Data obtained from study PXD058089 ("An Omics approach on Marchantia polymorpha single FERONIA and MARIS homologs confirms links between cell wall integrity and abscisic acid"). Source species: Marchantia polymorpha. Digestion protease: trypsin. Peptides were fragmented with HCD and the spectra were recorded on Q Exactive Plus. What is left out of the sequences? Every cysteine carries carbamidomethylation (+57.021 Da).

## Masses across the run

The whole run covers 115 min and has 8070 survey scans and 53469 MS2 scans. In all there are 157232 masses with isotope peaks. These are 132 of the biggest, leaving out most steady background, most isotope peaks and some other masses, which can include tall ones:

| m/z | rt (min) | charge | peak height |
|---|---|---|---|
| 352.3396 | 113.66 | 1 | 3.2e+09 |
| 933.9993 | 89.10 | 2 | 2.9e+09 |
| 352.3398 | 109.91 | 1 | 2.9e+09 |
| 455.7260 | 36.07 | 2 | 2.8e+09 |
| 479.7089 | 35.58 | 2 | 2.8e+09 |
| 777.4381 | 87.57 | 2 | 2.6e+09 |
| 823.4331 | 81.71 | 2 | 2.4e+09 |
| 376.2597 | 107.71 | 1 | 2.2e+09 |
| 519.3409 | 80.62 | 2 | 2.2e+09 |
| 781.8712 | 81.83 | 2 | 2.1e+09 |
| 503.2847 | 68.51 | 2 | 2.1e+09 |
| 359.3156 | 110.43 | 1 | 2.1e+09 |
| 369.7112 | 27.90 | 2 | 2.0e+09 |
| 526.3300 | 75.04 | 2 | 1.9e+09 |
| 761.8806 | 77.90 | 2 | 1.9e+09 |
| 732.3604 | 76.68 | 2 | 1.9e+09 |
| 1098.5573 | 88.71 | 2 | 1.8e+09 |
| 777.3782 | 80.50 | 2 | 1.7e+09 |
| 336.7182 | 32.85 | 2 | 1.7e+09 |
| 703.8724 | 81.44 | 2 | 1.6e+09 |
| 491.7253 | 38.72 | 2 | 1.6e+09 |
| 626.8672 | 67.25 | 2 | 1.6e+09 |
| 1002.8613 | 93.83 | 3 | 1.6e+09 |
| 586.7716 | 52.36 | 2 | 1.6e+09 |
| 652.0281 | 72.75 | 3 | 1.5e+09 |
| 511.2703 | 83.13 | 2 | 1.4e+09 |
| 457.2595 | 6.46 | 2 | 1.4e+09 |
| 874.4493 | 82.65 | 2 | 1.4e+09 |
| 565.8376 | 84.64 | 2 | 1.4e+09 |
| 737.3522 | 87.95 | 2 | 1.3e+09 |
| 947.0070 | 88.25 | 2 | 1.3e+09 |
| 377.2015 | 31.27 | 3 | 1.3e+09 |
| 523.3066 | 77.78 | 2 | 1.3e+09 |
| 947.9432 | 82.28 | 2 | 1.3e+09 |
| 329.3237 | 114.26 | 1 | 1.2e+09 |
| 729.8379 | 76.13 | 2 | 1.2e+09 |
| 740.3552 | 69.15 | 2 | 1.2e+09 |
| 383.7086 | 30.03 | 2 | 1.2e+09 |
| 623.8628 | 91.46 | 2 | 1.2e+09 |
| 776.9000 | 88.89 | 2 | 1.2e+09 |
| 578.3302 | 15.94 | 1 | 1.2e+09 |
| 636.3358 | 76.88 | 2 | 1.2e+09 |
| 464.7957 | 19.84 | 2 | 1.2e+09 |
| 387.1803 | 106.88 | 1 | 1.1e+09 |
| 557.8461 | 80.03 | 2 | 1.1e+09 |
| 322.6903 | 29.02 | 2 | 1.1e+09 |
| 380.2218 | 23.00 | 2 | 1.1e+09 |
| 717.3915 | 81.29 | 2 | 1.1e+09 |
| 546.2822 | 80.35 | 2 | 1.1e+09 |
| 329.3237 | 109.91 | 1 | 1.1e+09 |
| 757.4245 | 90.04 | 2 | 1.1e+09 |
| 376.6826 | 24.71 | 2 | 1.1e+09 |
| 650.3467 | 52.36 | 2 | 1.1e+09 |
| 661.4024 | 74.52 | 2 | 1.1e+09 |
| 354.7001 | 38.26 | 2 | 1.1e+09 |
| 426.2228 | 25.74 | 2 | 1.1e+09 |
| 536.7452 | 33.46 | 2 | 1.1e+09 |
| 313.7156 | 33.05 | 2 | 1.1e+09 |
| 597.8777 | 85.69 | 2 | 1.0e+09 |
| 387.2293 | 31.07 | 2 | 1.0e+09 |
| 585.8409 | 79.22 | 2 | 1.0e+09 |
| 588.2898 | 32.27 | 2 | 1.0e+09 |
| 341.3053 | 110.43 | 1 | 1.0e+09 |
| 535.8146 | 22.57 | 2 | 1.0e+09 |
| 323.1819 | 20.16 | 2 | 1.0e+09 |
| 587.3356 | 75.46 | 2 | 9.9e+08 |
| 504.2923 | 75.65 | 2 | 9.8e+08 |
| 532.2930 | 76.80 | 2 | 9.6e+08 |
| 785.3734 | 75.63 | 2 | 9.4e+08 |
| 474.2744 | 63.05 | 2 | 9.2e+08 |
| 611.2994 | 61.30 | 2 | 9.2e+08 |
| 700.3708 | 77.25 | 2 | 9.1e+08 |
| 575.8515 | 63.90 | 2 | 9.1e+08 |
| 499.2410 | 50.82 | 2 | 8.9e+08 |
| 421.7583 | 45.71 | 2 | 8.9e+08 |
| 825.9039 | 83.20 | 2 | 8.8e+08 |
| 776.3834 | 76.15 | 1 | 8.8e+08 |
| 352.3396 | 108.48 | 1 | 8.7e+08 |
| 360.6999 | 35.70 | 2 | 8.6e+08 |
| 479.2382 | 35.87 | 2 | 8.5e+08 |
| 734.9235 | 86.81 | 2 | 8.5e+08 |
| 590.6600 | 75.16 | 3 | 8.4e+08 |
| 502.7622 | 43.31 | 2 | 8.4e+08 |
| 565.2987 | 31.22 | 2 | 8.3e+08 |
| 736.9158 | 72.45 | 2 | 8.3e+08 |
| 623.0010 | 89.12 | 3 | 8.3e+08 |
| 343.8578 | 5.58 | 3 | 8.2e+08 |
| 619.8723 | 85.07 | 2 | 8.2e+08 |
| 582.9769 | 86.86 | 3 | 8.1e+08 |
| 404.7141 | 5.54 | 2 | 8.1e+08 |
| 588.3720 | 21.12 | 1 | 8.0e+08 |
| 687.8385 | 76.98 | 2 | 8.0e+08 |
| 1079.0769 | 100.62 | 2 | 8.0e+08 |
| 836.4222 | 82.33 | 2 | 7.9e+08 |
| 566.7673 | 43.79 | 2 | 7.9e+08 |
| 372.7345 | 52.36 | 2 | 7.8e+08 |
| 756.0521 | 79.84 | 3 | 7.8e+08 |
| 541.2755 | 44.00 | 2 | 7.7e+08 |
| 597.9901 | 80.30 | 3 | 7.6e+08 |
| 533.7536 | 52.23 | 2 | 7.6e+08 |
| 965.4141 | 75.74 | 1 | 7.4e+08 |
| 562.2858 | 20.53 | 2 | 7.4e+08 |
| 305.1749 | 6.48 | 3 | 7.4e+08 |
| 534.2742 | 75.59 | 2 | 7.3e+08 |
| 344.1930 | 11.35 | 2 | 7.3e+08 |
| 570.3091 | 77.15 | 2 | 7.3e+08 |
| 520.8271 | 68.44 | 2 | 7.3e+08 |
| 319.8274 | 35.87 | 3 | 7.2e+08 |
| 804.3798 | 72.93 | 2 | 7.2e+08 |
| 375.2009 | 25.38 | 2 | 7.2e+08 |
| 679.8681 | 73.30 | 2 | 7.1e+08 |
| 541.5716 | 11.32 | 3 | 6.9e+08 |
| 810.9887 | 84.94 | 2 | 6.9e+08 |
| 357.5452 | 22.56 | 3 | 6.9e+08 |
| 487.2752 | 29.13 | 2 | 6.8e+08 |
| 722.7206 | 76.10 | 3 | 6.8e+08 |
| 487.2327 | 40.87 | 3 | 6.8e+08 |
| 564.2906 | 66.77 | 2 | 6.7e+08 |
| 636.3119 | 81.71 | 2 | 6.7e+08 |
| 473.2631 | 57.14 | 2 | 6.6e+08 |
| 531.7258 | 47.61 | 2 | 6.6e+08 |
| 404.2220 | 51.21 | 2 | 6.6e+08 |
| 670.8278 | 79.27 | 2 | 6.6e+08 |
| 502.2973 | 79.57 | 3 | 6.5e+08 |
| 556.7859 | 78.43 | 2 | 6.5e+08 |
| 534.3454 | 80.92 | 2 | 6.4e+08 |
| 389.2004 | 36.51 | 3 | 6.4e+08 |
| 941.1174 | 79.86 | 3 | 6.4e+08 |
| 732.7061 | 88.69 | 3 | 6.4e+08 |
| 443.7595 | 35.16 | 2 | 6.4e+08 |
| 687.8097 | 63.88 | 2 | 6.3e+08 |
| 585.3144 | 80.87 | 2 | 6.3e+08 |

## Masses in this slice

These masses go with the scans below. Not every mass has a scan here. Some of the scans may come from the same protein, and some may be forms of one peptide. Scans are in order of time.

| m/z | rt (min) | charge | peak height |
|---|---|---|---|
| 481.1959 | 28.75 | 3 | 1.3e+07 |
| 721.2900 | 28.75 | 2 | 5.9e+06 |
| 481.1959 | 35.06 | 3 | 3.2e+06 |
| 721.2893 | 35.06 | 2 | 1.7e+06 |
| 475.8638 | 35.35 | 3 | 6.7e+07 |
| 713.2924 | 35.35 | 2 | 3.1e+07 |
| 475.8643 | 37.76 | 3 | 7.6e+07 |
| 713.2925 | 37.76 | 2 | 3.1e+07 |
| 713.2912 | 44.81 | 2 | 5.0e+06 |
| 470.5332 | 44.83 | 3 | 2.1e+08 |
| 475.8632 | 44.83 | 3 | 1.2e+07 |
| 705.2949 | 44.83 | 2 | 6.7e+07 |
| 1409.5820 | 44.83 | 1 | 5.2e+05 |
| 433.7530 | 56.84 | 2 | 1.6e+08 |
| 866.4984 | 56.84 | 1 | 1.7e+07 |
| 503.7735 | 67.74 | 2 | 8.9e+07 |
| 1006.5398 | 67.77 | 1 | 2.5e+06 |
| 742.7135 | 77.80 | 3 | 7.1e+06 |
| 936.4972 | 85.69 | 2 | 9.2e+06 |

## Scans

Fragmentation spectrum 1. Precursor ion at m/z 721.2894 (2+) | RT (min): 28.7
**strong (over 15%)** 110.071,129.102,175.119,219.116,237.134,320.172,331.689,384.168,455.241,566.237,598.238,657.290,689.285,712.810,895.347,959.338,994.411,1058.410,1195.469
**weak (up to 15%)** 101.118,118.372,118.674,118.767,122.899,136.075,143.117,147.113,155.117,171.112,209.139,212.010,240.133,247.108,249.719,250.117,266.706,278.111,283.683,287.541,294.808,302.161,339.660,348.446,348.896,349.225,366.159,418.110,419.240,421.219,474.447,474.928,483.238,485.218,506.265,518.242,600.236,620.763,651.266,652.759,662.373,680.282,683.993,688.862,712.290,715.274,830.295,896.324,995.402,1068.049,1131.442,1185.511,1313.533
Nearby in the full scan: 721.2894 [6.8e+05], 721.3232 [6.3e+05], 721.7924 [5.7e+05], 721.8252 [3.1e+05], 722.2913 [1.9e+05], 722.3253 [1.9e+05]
Peak assignments: 175.119 [y1], 485.218 [y3], 600.236 [y4], 715.274 [y5], 830.295 [y6], 959.338 [y7], 1058.410 [y8], 1195.469 [y9], 598.238 [y9++], 247.108 [b2], 384.168 [b3], 483.238 [b4], 320.172 [y2-H2O], 421.219 [y3-CH4SO], 895.347 [y7-CH4SO], 994.411 [y8-CH4SO], 566.237 [y9-CH4SO++], 366.159 [b3-H2O], 419.240 [b4-CH4SO], 219.116 [a2], 455.241 [a4], 689.285 [parent-CH4SO++], 712.290 [parent-H2O++], 110.071 [imm H], 136.075 [imm Y]
Candidates, best first: {"M[Oxidation]VHVEDDDM[Oxidation]YR": "99%"}
Source protein: Tyrosinase copper-binding domain-containing protein (Mp_5g21450, A0AAF6BKR9)

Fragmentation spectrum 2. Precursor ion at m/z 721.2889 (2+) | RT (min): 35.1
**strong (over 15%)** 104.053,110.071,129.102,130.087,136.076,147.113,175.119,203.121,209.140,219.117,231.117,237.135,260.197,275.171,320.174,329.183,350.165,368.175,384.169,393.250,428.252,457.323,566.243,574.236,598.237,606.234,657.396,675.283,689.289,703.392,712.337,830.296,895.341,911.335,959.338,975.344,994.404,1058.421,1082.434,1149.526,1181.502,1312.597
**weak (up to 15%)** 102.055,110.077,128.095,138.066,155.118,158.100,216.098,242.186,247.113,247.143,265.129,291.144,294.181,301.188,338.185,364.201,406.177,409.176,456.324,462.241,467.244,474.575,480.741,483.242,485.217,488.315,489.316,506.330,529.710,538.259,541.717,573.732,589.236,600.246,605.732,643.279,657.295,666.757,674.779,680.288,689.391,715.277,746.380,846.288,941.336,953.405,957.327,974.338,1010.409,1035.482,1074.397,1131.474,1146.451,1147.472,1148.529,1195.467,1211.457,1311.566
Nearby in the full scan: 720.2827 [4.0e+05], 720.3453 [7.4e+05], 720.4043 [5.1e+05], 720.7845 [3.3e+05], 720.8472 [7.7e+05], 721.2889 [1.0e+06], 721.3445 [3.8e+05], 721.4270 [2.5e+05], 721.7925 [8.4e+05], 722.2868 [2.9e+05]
Same precursor as scan 1, but 6 min later. Recurring here: that scan's y3, y4, y5, y6, y7, y8, y9 and y9++.
Peak assignments: 175.119 [y1], 338.185 [y2], 485.217 [y3], 600.246 [y4], 715.277 [y5], 830.296 [y6], 959.338 [y7], 1058.421 [y8], 529.710 [y8++], 1195.467 [y9], 598.237 [y9++], 247.113 [b2], 384.169 [b3], 483.242 [b4], 320.174 [y2-H2O], 895.341 [y7-CH4SO], 941.336 [y7-H2O], 1131.474 [y9-CH4SO], 589.236 [y9-H2O++], 219.117 [a2], 689.289 [parent-CH4SO++], 102.055 [imm E], 104.053 [imm M], 110.071 [imm H], 136.076 [imm Y]
Candidates, best first: {"M[Oxidation]VHVEDDDM[Oxidation]YR": "99%"}
Source protein: Tyrosinase copper-binding domain-containing protein (Mp_5g21450, A0AAF6BKR9)

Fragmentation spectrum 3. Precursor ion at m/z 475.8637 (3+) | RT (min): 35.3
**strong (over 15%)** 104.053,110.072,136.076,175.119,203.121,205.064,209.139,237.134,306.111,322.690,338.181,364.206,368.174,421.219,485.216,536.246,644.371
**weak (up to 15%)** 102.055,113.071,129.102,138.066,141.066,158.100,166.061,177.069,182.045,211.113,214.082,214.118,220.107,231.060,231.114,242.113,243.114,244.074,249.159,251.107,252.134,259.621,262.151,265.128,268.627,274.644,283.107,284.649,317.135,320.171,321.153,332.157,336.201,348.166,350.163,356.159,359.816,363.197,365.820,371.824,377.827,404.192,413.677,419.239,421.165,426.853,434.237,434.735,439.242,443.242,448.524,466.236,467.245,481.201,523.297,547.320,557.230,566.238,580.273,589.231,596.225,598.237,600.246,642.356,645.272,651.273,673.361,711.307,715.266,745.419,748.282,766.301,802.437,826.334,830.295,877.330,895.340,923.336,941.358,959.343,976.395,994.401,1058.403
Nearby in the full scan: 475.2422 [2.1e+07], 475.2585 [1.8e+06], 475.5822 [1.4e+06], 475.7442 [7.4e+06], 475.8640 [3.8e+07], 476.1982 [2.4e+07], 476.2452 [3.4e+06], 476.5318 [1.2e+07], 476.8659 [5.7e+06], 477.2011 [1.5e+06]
Compared with scan 2, the neutral mass is about 15.99 Da lighter. The peaks in common include scan 2's y2, y3, y4, y5, y6, y7, y8 and y9++. Shifted by that mass: scan 2's b2 to 231.114, b3 to 368.174, b4 to 467.245.
Peak assignments: 175.119 [y1], 338.181 [y2], 485.216 [y3], 243.114 [y3++], 600.246 [y4], 715.266 [y5], 830.295 [y6], 959.343 [y7], 1058.403 [y8], 598.237 [y9++], 231.114 [b2], 368.174 [b3], 467.245 [b4], 711.307 [b6], 356.159 [b6++], 826.334 [b7], 413.677 [b7++], 941.358 [b8], 320.171 [y2-H2O], 321.153 [y2-NH3], 421.219 [y3-CH4SO], 211.113 [y3-CH4SO++], 536.246 [y4-CH4SO], 651.273 [y5-CH4SO], 766.301 [y6-CH4SO], 895.340 [y7-CH4SO], 994.401 [y8-CH4SO], 566.238 [y9-CH4SO++], 589.231 [y9-H2O++], 350.163 [b3-H2O], 203.121 [a2], 336.201 [int(VHV)], 481.201 [int(HVED)], 102.055 [imm E], 104.053 [imm M], 110.072 [imm H], 136.076 [imm Y]
Candidates, best first: {"MVHVEDDDM[Oxidation]YR": "99%"}
Source protein: Tyrosinase copper-binding domain-containing protein (Mp_5g21450, A0AAF6BKR9)

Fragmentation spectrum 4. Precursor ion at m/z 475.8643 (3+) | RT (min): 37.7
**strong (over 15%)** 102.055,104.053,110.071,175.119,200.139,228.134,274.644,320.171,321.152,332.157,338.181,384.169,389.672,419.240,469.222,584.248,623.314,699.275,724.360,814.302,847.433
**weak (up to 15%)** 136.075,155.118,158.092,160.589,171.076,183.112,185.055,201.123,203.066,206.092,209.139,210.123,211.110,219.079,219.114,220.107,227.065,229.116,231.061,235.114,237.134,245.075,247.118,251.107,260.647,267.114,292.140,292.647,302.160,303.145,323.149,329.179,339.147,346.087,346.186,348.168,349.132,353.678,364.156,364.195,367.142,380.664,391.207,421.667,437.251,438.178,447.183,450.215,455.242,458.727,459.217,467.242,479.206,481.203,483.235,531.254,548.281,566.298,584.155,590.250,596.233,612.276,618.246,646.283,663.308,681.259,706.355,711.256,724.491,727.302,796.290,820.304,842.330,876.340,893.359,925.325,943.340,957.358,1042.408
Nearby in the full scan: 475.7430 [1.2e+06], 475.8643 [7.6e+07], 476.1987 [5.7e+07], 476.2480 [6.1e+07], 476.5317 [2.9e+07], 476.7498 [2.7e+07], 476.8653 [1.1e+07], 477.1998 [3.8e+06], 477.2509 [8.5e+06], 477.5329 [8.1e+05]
Compared with scan 2, the neutral mass is about 15.99 Da lighter. The peaks in common include that scan's b3, b4, y1 and y2. Shifted by that mass: scan 2's y3 to 469.222, y4 to 584.248, y5 to 699.275, y6 to 814.302, y7 to 943.340.
Peak assignments: 175.119 [y1], 338.181 [y2], 469.222 [y3], 235.114 [y3++], 584.248 [y4], 699.275 [y5], 814.302 [y6], 943.340 [y7], 1042.408 [y8], 384.169 [b3], 483.235 [b4], 612.276 [b5], 727.302 [b6], 364.156 [b6++], 842.330 [b7], 421.667 [b7++], 957.358 [b8], 158.092 [y1-NH3], 320.171 [y2-H2O], 321.152 [y2-NH3], 681.259 [y5-H2O], 796.290 [y6-H2O], 925.325 [y7-H2O], 183.112 [b2-CH4SO], 419.240 [b4-CH4SO], 548.281 [b5-CH4SO], 663.308 [b6-CH4SO], 893.359 [b8-CH4SO], 219.114 [a2], 455.242 [a4], 201.123 [int(VE-CO)], 203.066 [int(DD-CO)], 209.139 [int(VH-CO)], 227.065 [int(ED-H2O)], 229.116 [int(VE)], 231.061 [int(DD)], 237.134 [int(VH)], 245.075 [int(ED)], 346.087 [int(DDD)], 481.203 [int(HVED)], 102.055 [imm E], 104.053 [imm M], 110.071 [imm H], 136.075 [imm Y]
Candidates, best first: {"M[Oxidation]VHVEDDDMYR": "99%"}
Source protein: Tyrosinase copper-binding domain-containing protein (Mp_5g21450, A0AAF6BKR9)

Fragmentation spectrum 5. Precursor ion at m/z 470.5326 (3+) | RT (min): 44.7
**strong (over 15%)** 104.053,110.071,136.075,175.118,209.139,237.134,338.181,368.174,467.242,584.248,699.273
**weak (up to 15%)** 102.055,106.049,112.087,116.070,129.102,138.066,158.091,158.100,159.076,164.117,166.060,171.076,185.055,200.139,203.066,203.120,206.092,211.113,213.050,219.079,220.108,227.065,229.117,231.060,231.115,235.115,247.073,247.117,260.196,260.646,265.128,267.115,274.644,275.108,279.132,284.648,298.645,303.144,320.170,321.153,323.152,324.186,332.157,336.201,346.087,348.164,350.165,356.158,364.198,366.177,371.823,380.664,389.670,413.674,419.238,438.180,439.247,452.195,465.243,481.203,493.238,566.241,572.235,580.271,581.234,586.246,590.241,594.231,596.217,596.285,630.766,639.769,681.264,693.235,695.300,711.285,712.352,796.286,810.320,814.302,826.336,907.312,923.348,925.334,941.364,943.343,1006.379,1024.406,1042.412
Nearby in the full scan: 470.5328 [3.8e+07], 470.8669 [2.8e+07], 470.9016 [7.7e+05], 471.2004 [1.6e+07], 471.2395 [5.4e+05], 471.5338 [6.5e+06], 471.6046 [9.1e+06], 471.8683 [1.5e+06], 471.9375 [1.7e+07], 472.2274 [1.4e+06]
Compared with scan 3, this peptide measures about 15.99 Da lighter. Recurring here: scan 3's b3, b4, b6++, b7, b7++, b8, y1 and y2. Moved by the same mass, divided by the ion's charge: that scan's y3++ to 235.115, y4 to 584.248, y5 to 699.273, y6 to 814.302, y7 to 943.343.
Peak assignments: 175.118 [y1], 338.181 [y2], 235.115 [y3++], 584.248 [y4], 699.273 [y5], 814.302 [y6], 943.343 [y7], 1042.412 [y8], 590.241 [y9++], 639.769 [y10++], 231.115 [b2], 368.174 [b3], 467.242 [b4], 596.285 [b5], 298.645 [b5++], 356.158 [b6++], 826.336 [b7], 413.674 [b7++], 941.364 [b8], 158.091 [y1-NH3], 320.170 [y2-H2O], 321.153 [y2-NH3], 452.195 [y3-NH3], 566.241 [y4-H2O], 681.264 [y5-H2O], 796.286 [y6-H2O], 925.334 [y7-H2O], 1024.406 [y8-H2O], 581.234 [y9-H2O++], 630.766 [y10-H2O++], 350.165 [b3-H2O], 923.348 [b8-H2O], 203.120 [a2], 439.247 [a4], 203.066 [int(DD-CO)], 209.139 [int(VH-CO)], 219.079 [int(DM-CO)], 229.117 [int(VE)], 231.060 [int(DD)], 237.134 [int(VH)], 247.073 [int(DM)], 336.201 [int(VHV)], 346.087 [int(DDD)], 348.164 [int(HVE-H2O)], 366.177 [int(HVE)], 465.243 [int(VHVE)], 481.203 [int(HVED)], 102.055 [imm E], 104.053 [imm M], 110.071 [imm H], 112.087 [imm R-NH3], 136.075 [imm Y]
Candidates, best first: {"MVHVEDDDMYR": "99%"}
Source protein: Tyrosinase copper-binding domain-containing protein (Mp_5g21450, A0AAF6BKR9)

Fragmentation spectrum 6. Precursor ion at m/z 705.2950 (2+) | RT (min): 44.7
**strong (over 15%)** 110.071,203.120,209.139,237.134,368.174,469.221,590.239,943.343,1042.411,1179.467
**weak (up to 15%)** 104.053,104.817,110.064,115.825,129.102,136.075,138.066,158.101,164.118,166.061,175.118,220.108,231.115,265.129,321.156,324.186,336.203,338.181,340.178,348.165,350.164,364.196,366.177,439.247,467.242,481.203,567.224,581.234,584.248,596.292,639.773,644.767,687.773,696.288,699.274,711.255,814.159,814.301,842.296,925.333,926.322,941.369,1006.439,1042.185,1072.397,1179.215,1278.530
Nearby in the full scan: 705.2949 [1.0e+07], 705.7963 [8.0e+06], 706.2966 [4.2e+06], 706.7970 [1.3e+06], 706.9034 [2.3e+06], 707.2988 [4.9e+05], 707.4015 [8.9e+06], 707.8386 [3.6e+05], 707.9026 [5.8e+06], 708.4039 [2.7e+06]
Same neutral mass as scan 5, in a different charge state and at about the same time. Recurring here: scan 5's y2, y4, y5, y6, y7, y8, y9++ and y10++.
Peak assignments: 175.118 [y1], 338.181 [y2], 469.221 [y3], 584.248 [y4], 699.274 [y5], 814.301 [y6], 943.343 [y7], 1042.411 [y8], 1179.467 [y9], 590.239 [y9++], 1278.530 [y10], 639.773 [y10++], 231.115 [b2], 368.174 [b3], 467.242 [b4], 941.369 [b8], 1072.397 [b9], 321.156 [y2-NH3], 567.224 [y4-NH3], 925.333 [y7-H2O], 926.322 [y7-NH3], 581.234 [y9-H2O++], 350.164 [b3-H2O], 203.120 [a2], 340.178 [a3], 439.247 [a4], 696.288 [parent-H2O++], 209.139 [int(VH-CO)], 237.134 [int(VH)], 336.203 [int(VHV)], 348.165 [int(HVE-H2O)], 366.177 [int(HVE)], 481.203 [int(HVED)], 104.053 [imm M], 110.071 [imm H], 136.075 [imm Y]
Candidates, best first: {"MVHVEDDDMYR": "99%"}
Source protein: Tyrosinase copper-binding domain-containing protein (Mp_5g21450, A0AAF6BKR9)

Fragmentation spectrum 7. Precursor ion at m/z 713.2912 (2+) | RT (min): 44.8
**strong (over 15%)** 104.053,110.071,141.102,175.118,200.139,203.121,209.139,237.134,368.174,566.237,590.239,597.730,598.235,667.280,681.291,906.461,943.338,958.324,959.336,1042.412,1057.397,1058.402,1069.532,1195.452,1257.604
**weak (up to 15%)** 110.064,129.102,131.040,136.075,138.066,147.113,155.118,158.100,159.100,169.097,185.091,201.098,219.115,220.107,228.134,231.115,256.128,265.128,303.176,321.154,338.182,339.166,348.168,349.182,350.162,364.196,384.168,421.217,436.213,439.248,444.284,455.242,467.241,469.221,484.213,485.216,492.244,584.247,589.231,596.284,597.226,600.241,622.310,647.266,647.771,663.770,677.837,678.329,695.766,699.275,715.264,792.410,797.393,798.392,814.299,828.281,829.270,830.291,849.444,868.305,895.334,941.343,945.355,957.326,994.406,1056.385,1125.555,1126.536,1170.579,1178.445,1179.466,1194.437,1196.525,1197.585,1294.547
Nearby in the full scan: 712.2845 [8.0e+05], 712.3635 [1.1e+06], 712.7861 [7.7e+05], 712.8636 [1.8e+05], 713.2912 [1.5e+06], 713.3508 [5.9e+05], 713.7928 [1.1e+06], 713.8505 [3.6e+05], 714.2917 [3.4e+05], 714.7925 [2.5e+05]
The same neutral mass as scan 3, at another charge, but 9 min later. Shared peaks include scan 3's y2, y3, y4, y5, y6, y7, y8 and y9++.
Peak assignments: 175.118 [y1], 338.182 [y2], 485.216 [y3], 600.241 [y4], 715.264 [y5], 830.291 [y6], 959.336 [y7], 1058.402 [y8], 1195.452 [y9], 598.235 [y9++], 647.771 [y10++], 231.115 [b2], 368.174 [b3], 467.241 [b4], 596.284 [b5], 321.154 [y2-NH3], 421.217 [y3-CH4SO], 895.334 [y7-CH4SO], 994.406 [y8-CH4SO], 1178.445 [y9-NH3], 566.237 [y9-CH4SO++], 589.231 [y9-H2O++], 350.162 [b3-H2O], 203.121 [a2], 439.248 [a4], 681.291 [parent-CH4SO++], 209.139 [int(VH-CO)], 237.134 [int(VH)], 104.053 [imm M], 110.071 [imm H], 136.075 [imm Y]
Candidates, best first: {"MVHVEDDDM[Oxidation]YR": "99%"}
Source protein: Tyrosinase copper-binding domain-containing protein (Mp_5g21450, A0AAF6BKR9)

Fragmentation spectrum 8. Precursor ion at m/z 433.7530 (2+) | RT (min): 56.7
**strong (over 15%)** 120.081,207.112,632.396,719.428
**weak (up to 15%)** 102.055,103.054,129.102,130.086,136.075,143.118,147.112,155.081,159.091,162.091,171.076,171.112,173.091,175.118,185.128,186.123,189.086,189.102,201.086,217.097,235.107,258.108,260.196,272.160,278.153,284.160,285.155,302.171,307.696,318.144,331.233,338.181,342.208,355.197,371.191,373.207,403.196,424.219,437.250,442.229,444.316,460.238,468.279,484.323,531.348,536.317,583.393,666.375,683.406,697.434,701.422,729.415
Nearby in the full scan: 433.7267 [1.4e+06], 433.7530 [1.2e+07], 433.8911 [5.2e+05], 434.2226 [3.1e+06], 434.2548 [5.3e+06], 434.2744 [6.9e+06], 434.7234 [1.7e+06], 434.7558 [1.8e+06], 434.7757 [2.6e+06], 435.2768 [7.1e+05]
Peak assignments: 147.112 [y1], 260.196 [y2], 331.233 [y3], 444.316 [y4], 531.348 [y5], 632.396 [y6], 719.428 [y7], 235.107 [b2], 129.102 [y1-H2O], 130.086 [y1-NH3], 307.696 [y6-H2O++], 701.422 [y7-H2O], 217.097 [b2-H2O], 318.144 [b3-H2O], 207.112 [a2], 171.076 [int(ST-H2O)], 185.128 [int(LA)], 189.086 [int(ST)], 272.160 [int(SLA)], 284.160 [int(TSL-H2O)], 302.171 [int(TSL)], 373.207 [int(TSLA)], 120.081 [imm F]
Candidates, best first: {"FSTSLALK": "99%"}
Source protein: Tyrosinase copper-binding domain-containing protein (Mp_5g21450, A0AAF6BKR9)
Likely interfering peptide: AVNVPVLR, 2+, precursor 434.27. Ions: 171.112 [b2], 175.118 [y1], 285.155 [b3], 484.323 [y4], 583.393 [y5], 697.434 [y6]

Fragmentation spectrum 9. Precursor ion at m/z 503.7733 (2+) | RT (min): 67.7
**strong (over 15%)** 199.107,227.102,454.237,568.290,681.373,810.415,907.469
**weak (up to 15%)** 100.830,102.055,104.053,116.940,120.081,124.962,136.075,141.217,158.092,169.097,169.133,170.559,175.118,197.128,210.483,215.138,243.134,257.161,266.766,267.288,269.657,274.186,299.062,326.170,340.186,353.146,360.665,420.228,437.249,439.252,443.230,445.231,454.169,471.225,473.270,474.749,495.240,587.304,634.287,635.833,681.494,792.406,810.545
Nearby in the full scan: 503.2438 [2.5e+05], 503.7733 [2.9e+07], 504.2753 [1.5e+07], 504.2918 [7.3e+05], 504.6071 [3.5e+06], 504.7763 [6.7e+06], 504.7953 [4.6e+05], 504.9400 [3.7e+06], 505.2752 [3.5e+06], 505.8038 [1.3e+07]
Peak assignments: 175.118 [y1], 274.186 [y2], 437.249 [y3], 568.290 [y4], 681.373 [y5], 810.415 [y6], 907.469 [y7], 454.237 [y7++], 197.128 [b2], 326.170 [b3], 439.252 [b4], 158.092 [y1-NH3], 257.161 [y2-NH3], 792.406 [y6-H2O], 445.231 [y7-H2O++], 169.133 [a2], 199.107 [int(PE-CO)], 215.138 [int(EL-CO)], 227.102 [int(PE)], 243.134 [int(EL)], 340.186 [int(PEL)], 471.225 [int(PELM)], 634.287 [int(PELMY)], 102.055 [imm E], 104.053 [imm M], 136.075 [imm Y]
Candidates, best first: {"VPELMYVR": "99%"}
Source protein: Tyrosinase copper-binding domain-containing protein (Mp_5g21450, A0AAF6BKR9)

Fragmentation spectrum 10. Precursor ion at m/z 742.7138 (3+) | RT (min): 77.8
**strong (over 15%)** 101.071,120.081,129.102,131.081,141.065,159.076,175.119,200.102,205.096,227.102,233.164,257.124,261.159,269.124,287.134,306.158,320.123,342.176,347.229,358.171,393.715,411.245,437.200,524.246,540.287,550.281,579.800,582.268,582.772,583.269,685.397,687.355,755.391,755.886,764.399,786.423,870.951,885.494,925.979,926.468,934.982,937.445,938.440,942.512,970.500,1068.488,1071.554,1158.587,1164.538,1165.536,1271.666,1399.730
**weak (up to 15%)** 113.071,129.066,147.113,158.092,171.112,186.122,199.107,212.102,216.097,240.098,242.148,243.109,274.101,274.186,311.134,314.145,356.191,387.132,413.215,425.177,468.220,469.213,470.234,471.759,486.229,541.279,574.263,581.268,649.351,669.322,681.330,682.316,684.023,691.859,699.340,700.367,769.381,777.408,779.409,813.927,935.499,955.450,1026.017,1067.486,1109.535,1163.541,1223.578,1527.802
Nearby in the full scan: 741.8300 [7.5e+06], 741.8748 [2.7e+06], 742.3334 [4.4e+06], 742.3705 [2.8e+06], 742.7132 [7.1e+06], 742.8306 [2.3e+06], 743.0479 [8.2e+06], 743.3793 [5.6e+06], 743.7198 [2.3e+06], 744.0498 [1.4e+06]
Peak assignments: 175.119 [y1], 274.186 [y2], 411.245 [y3], 540.287 [y4], 687.355 [y5], 786.423 [y6], 393.715 [y6++], 885.494 [y7], 942.512 [y8], 471.759 [y8++], 1071.554 [y9], 1158.587 [y10], 579.800 [y10++], 1271.666 [y11], 1399.730 [y12], 700.367 [y12++], 764.399 [y13++], 813.927 [y14++], 870.951 [y15++], 934.982 [y16++], 970.500 [y17++], 159.076 [b2], 287.134 [b3], 358.171 [b4], 486.229 [b5], 699.340 [b7], 955.450 [b9], 158.092 [y1-NH3], 691.859 [y12-NH3++], 755.391 [y13-H2O++], 755.886 [y13-NH3++], 925.979 [y16-H2O++], 926.468 [y16-NH3++], 1026.017 [y18-NH3++], 141.065 [b2-H2O], 269.124 [b3-H2O], 468.220 [b5-H2O], 681.330 [b7-H2O], 682.316 [b7-NH3], 937.445 [b9-H2O], 131.081 [a2], 200.102 [int(QA)], 242.148 [int(QL)], 243.109 [int(QN)], 257.124 [int(QQ)], 274.101 [int(SEG)], 314.145 [int(AQN)], 342.176 [int(QNV)], 356.191 [int(VQQ)], 413.215 [int(AQNV)], 470.234 [int(QNVQ)], 101.071 [imm Q], 120.081 [imm F]
Candidates, best first: {"GTQAQNVQQLSEGVVFEHVR": "99%"}
Source protein: Tyrosinase copper-binding domain-containing protein (Mp_5g21450, A0AAF6BKR9)

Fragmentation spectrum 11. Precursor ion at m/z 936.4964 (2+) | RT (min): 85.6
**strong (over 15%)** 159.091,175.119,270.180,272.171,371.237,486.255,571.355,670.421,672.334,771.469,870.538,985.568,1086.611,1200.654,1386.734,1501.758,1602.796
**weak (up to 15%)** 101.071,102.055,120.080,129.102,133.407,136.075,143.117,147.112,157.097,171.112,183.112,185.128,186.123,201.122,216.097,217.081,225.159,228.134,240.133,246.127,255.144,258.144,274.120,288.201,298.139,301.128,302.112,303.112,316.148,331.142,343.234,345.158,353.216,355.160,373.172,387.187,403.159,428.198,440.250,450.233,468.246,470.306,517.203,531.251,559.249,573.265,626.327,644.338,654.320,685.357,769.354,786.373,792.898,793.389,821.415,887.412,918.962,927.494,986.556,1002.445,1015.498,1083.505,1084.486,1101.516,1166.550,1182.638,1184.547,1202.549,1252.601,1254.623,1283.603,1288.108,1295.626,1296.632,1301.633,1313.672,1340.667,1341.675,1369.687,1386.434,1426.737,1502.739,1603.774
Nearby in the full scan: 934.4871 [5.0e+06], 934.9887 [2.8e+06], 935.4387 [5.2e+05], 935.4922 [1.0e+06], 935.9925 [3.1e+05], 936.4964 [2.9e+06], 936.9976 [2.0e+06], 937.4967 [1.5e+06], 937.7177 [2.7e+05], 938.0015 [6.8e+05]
Peak assignments: 175.119 [y1], 272.171 [y2], 371.237 [y3], 470.306 [y4], 571.355 [y5], 670.421 [y6], 771.469 [y7], 870.538 [y8], 985.568 [y9], 1086.611 [y10], 1200.654 [y11], 1386.734 [y12], 1602.796 [y14], 171.112 [b2], 270.180 [b3], 486.255 [b5], 672.334 [b6], 786.373 [b7], 887.412 [b8], 1002.445 [b9], 1101.516 [b10], 1301.633 [b12], 1501.758 [b14], 255.144 [y2-NH3], 1182.638 [y11-H2O], 685.357 [y12-NH3++], 792.898 [y14-H2O++], 793.389 [y14-NH3++], 353.216 [b4-H2O], 468.246 [b5-H2O], 654.320 [b6-H2O], 769.354 [b7-NH3], 1083.505 [b10-H2O], 1084.486 [b10-NH3], 1184.547 [b11-H2O], 143.117 [a2], 644.338 [a6], 927.494 [parent-H2O++], 129.102 [int(GV-CO)], 157.097 [int(GV)], 183.112 [int(VT-H2O)], 201.122 [int(VT)], 216.097 [int(NT)], 217.081 [int(TD)], 240.133 [int(GVT-H2O)], 258.144 [int(GVT)], 274.120 [int(DW-CO)], 298.139 [int(VTD-H2O)], 301.128 [int(WN)], 302.112 [int(DW)], 316.148 [int(VTD)], 373.172 [int(GVTD)], 403.159 [int(TDW)], 517.203 [int(TDWN)], 159.091 [imm W]
Candidates, best first: {"LGVTDWNTDVTVTVVPR": "99%"}
Source protein: Tyrosinase copper-binding domain-containing protein (Mp_5g21450, A0AAF6BKR9)

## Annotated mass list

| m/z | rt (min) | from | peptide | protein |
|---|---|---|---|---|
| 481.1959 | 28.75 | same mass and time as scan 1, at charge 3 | M[Oxidation]VHVEDDDM[Oxidation]YR | Tyrosinase copper-binding domain-containing protein (A0AAF6BKR9) |
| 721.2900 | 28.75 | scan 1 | M[Oxidation]VHVEDDDM[Oxidation]YR | Tyrosinase copper-binding domain-containing protein (A0AAF6BKR9) |
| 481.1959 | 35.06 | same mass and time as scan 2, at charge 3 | M[Oxidation]VHVEDDDM[Oxidation]YR | Tyrosinase copper-binding domain-containing protein (A0AAF6BKR9) |
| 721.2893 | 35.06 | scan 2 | M[Oxidation]VHVEDDDM[Oxidation]YR | Tyrosinase copper-binding domain-containing protein (A0AAF6BKR9) |
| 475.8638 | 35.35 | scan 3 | MVHVEDDDM[Oxidation]YR | Tyrosinase copper-binding domain-containing protein (A0AAF6BKR9) |
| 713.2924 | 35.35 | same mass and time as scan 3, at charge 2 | MVHVEDDDM[Oxidation]YR | Tyrosinase copper-binding domain-containing protein (A0AAF6BKR9) |
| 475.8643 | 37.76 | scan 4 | M[Oxidation]VHVEDDDMYR | Tyrosinase copper-binding domain-containing protein (A0AAF6BKR9) |
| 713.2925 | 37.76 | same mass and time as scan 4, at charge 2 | M[Oxidation]VHVEDDDMYR | Tyrosinase copper-binding domain-containing protein (A0AAF6BKR9) |
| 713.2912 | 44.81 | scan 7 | MVHVEDDDM[Oxidation]YR | Tyrosinase copper-binding domain-containing protein (A0AAF6BKR9) |
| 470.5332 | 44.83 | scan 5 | MVHVEDDDMYR | Tyrosinase copper-binding domain-containing protein (A0AAF6BKR9) |
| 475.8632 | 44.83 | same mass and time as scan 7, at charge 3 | MVHVEDDDM[Oxidation]YR | Tyrosinase copper-binding domain-containing protein (A0AAF6BKR9) |
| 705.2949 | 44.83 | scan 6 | MVHVEDDDMYR | Tyrosinase copper-binding domain-containing protein (A0AAF6BKR9) |
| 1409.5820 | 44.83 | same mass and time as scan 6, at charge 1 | MVHVEDDDMYR | Tyrosinase copper-binding domain-containing protein (A0AAF6BKR9) |
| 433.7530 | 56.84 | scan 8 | FSTSLALK | Tyrosinase copper-binding domain-containing protein (A0AAF6BKR9) |
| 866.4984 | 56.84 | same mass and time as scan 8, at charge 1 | FSTSLALK | Tyrosinase copper-binding domain-containing protein (A0AAF6BKR9) |
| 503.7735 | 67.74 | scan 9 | VPELMYVR | Tyrosinase copper-binding domain-containing protein (A0AAF6BKR9) |
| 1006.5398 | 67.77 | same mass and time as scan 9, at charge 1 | VPELMYVR | Tyrosinase copper-binding domain-containing protein (A0AAF6BKR9) |
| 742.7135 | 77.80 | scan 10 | GTQAQNVQQLSEGVVFEHVR | Tyrosinase copper-binding domain-containing protein (A0AAF6BKR9) |
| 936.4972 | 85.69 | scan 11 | LGVTDWNTDVTVTVVPR | Tyrosinase copper-binding domain-containing protein (A0AAF6BKR9) |

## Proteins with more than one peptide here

- Scans 1, 2, 3, 4, 5, 6, 7, 8, 9, 10 and 11: 5 peptides of Tyrosinase copper-binding domain-containing protein (Mp_5g21450, A0AAF6BKR9). These scans cover residues 510-537, 579-589, 595-602 and 604-620 of its 643 residues.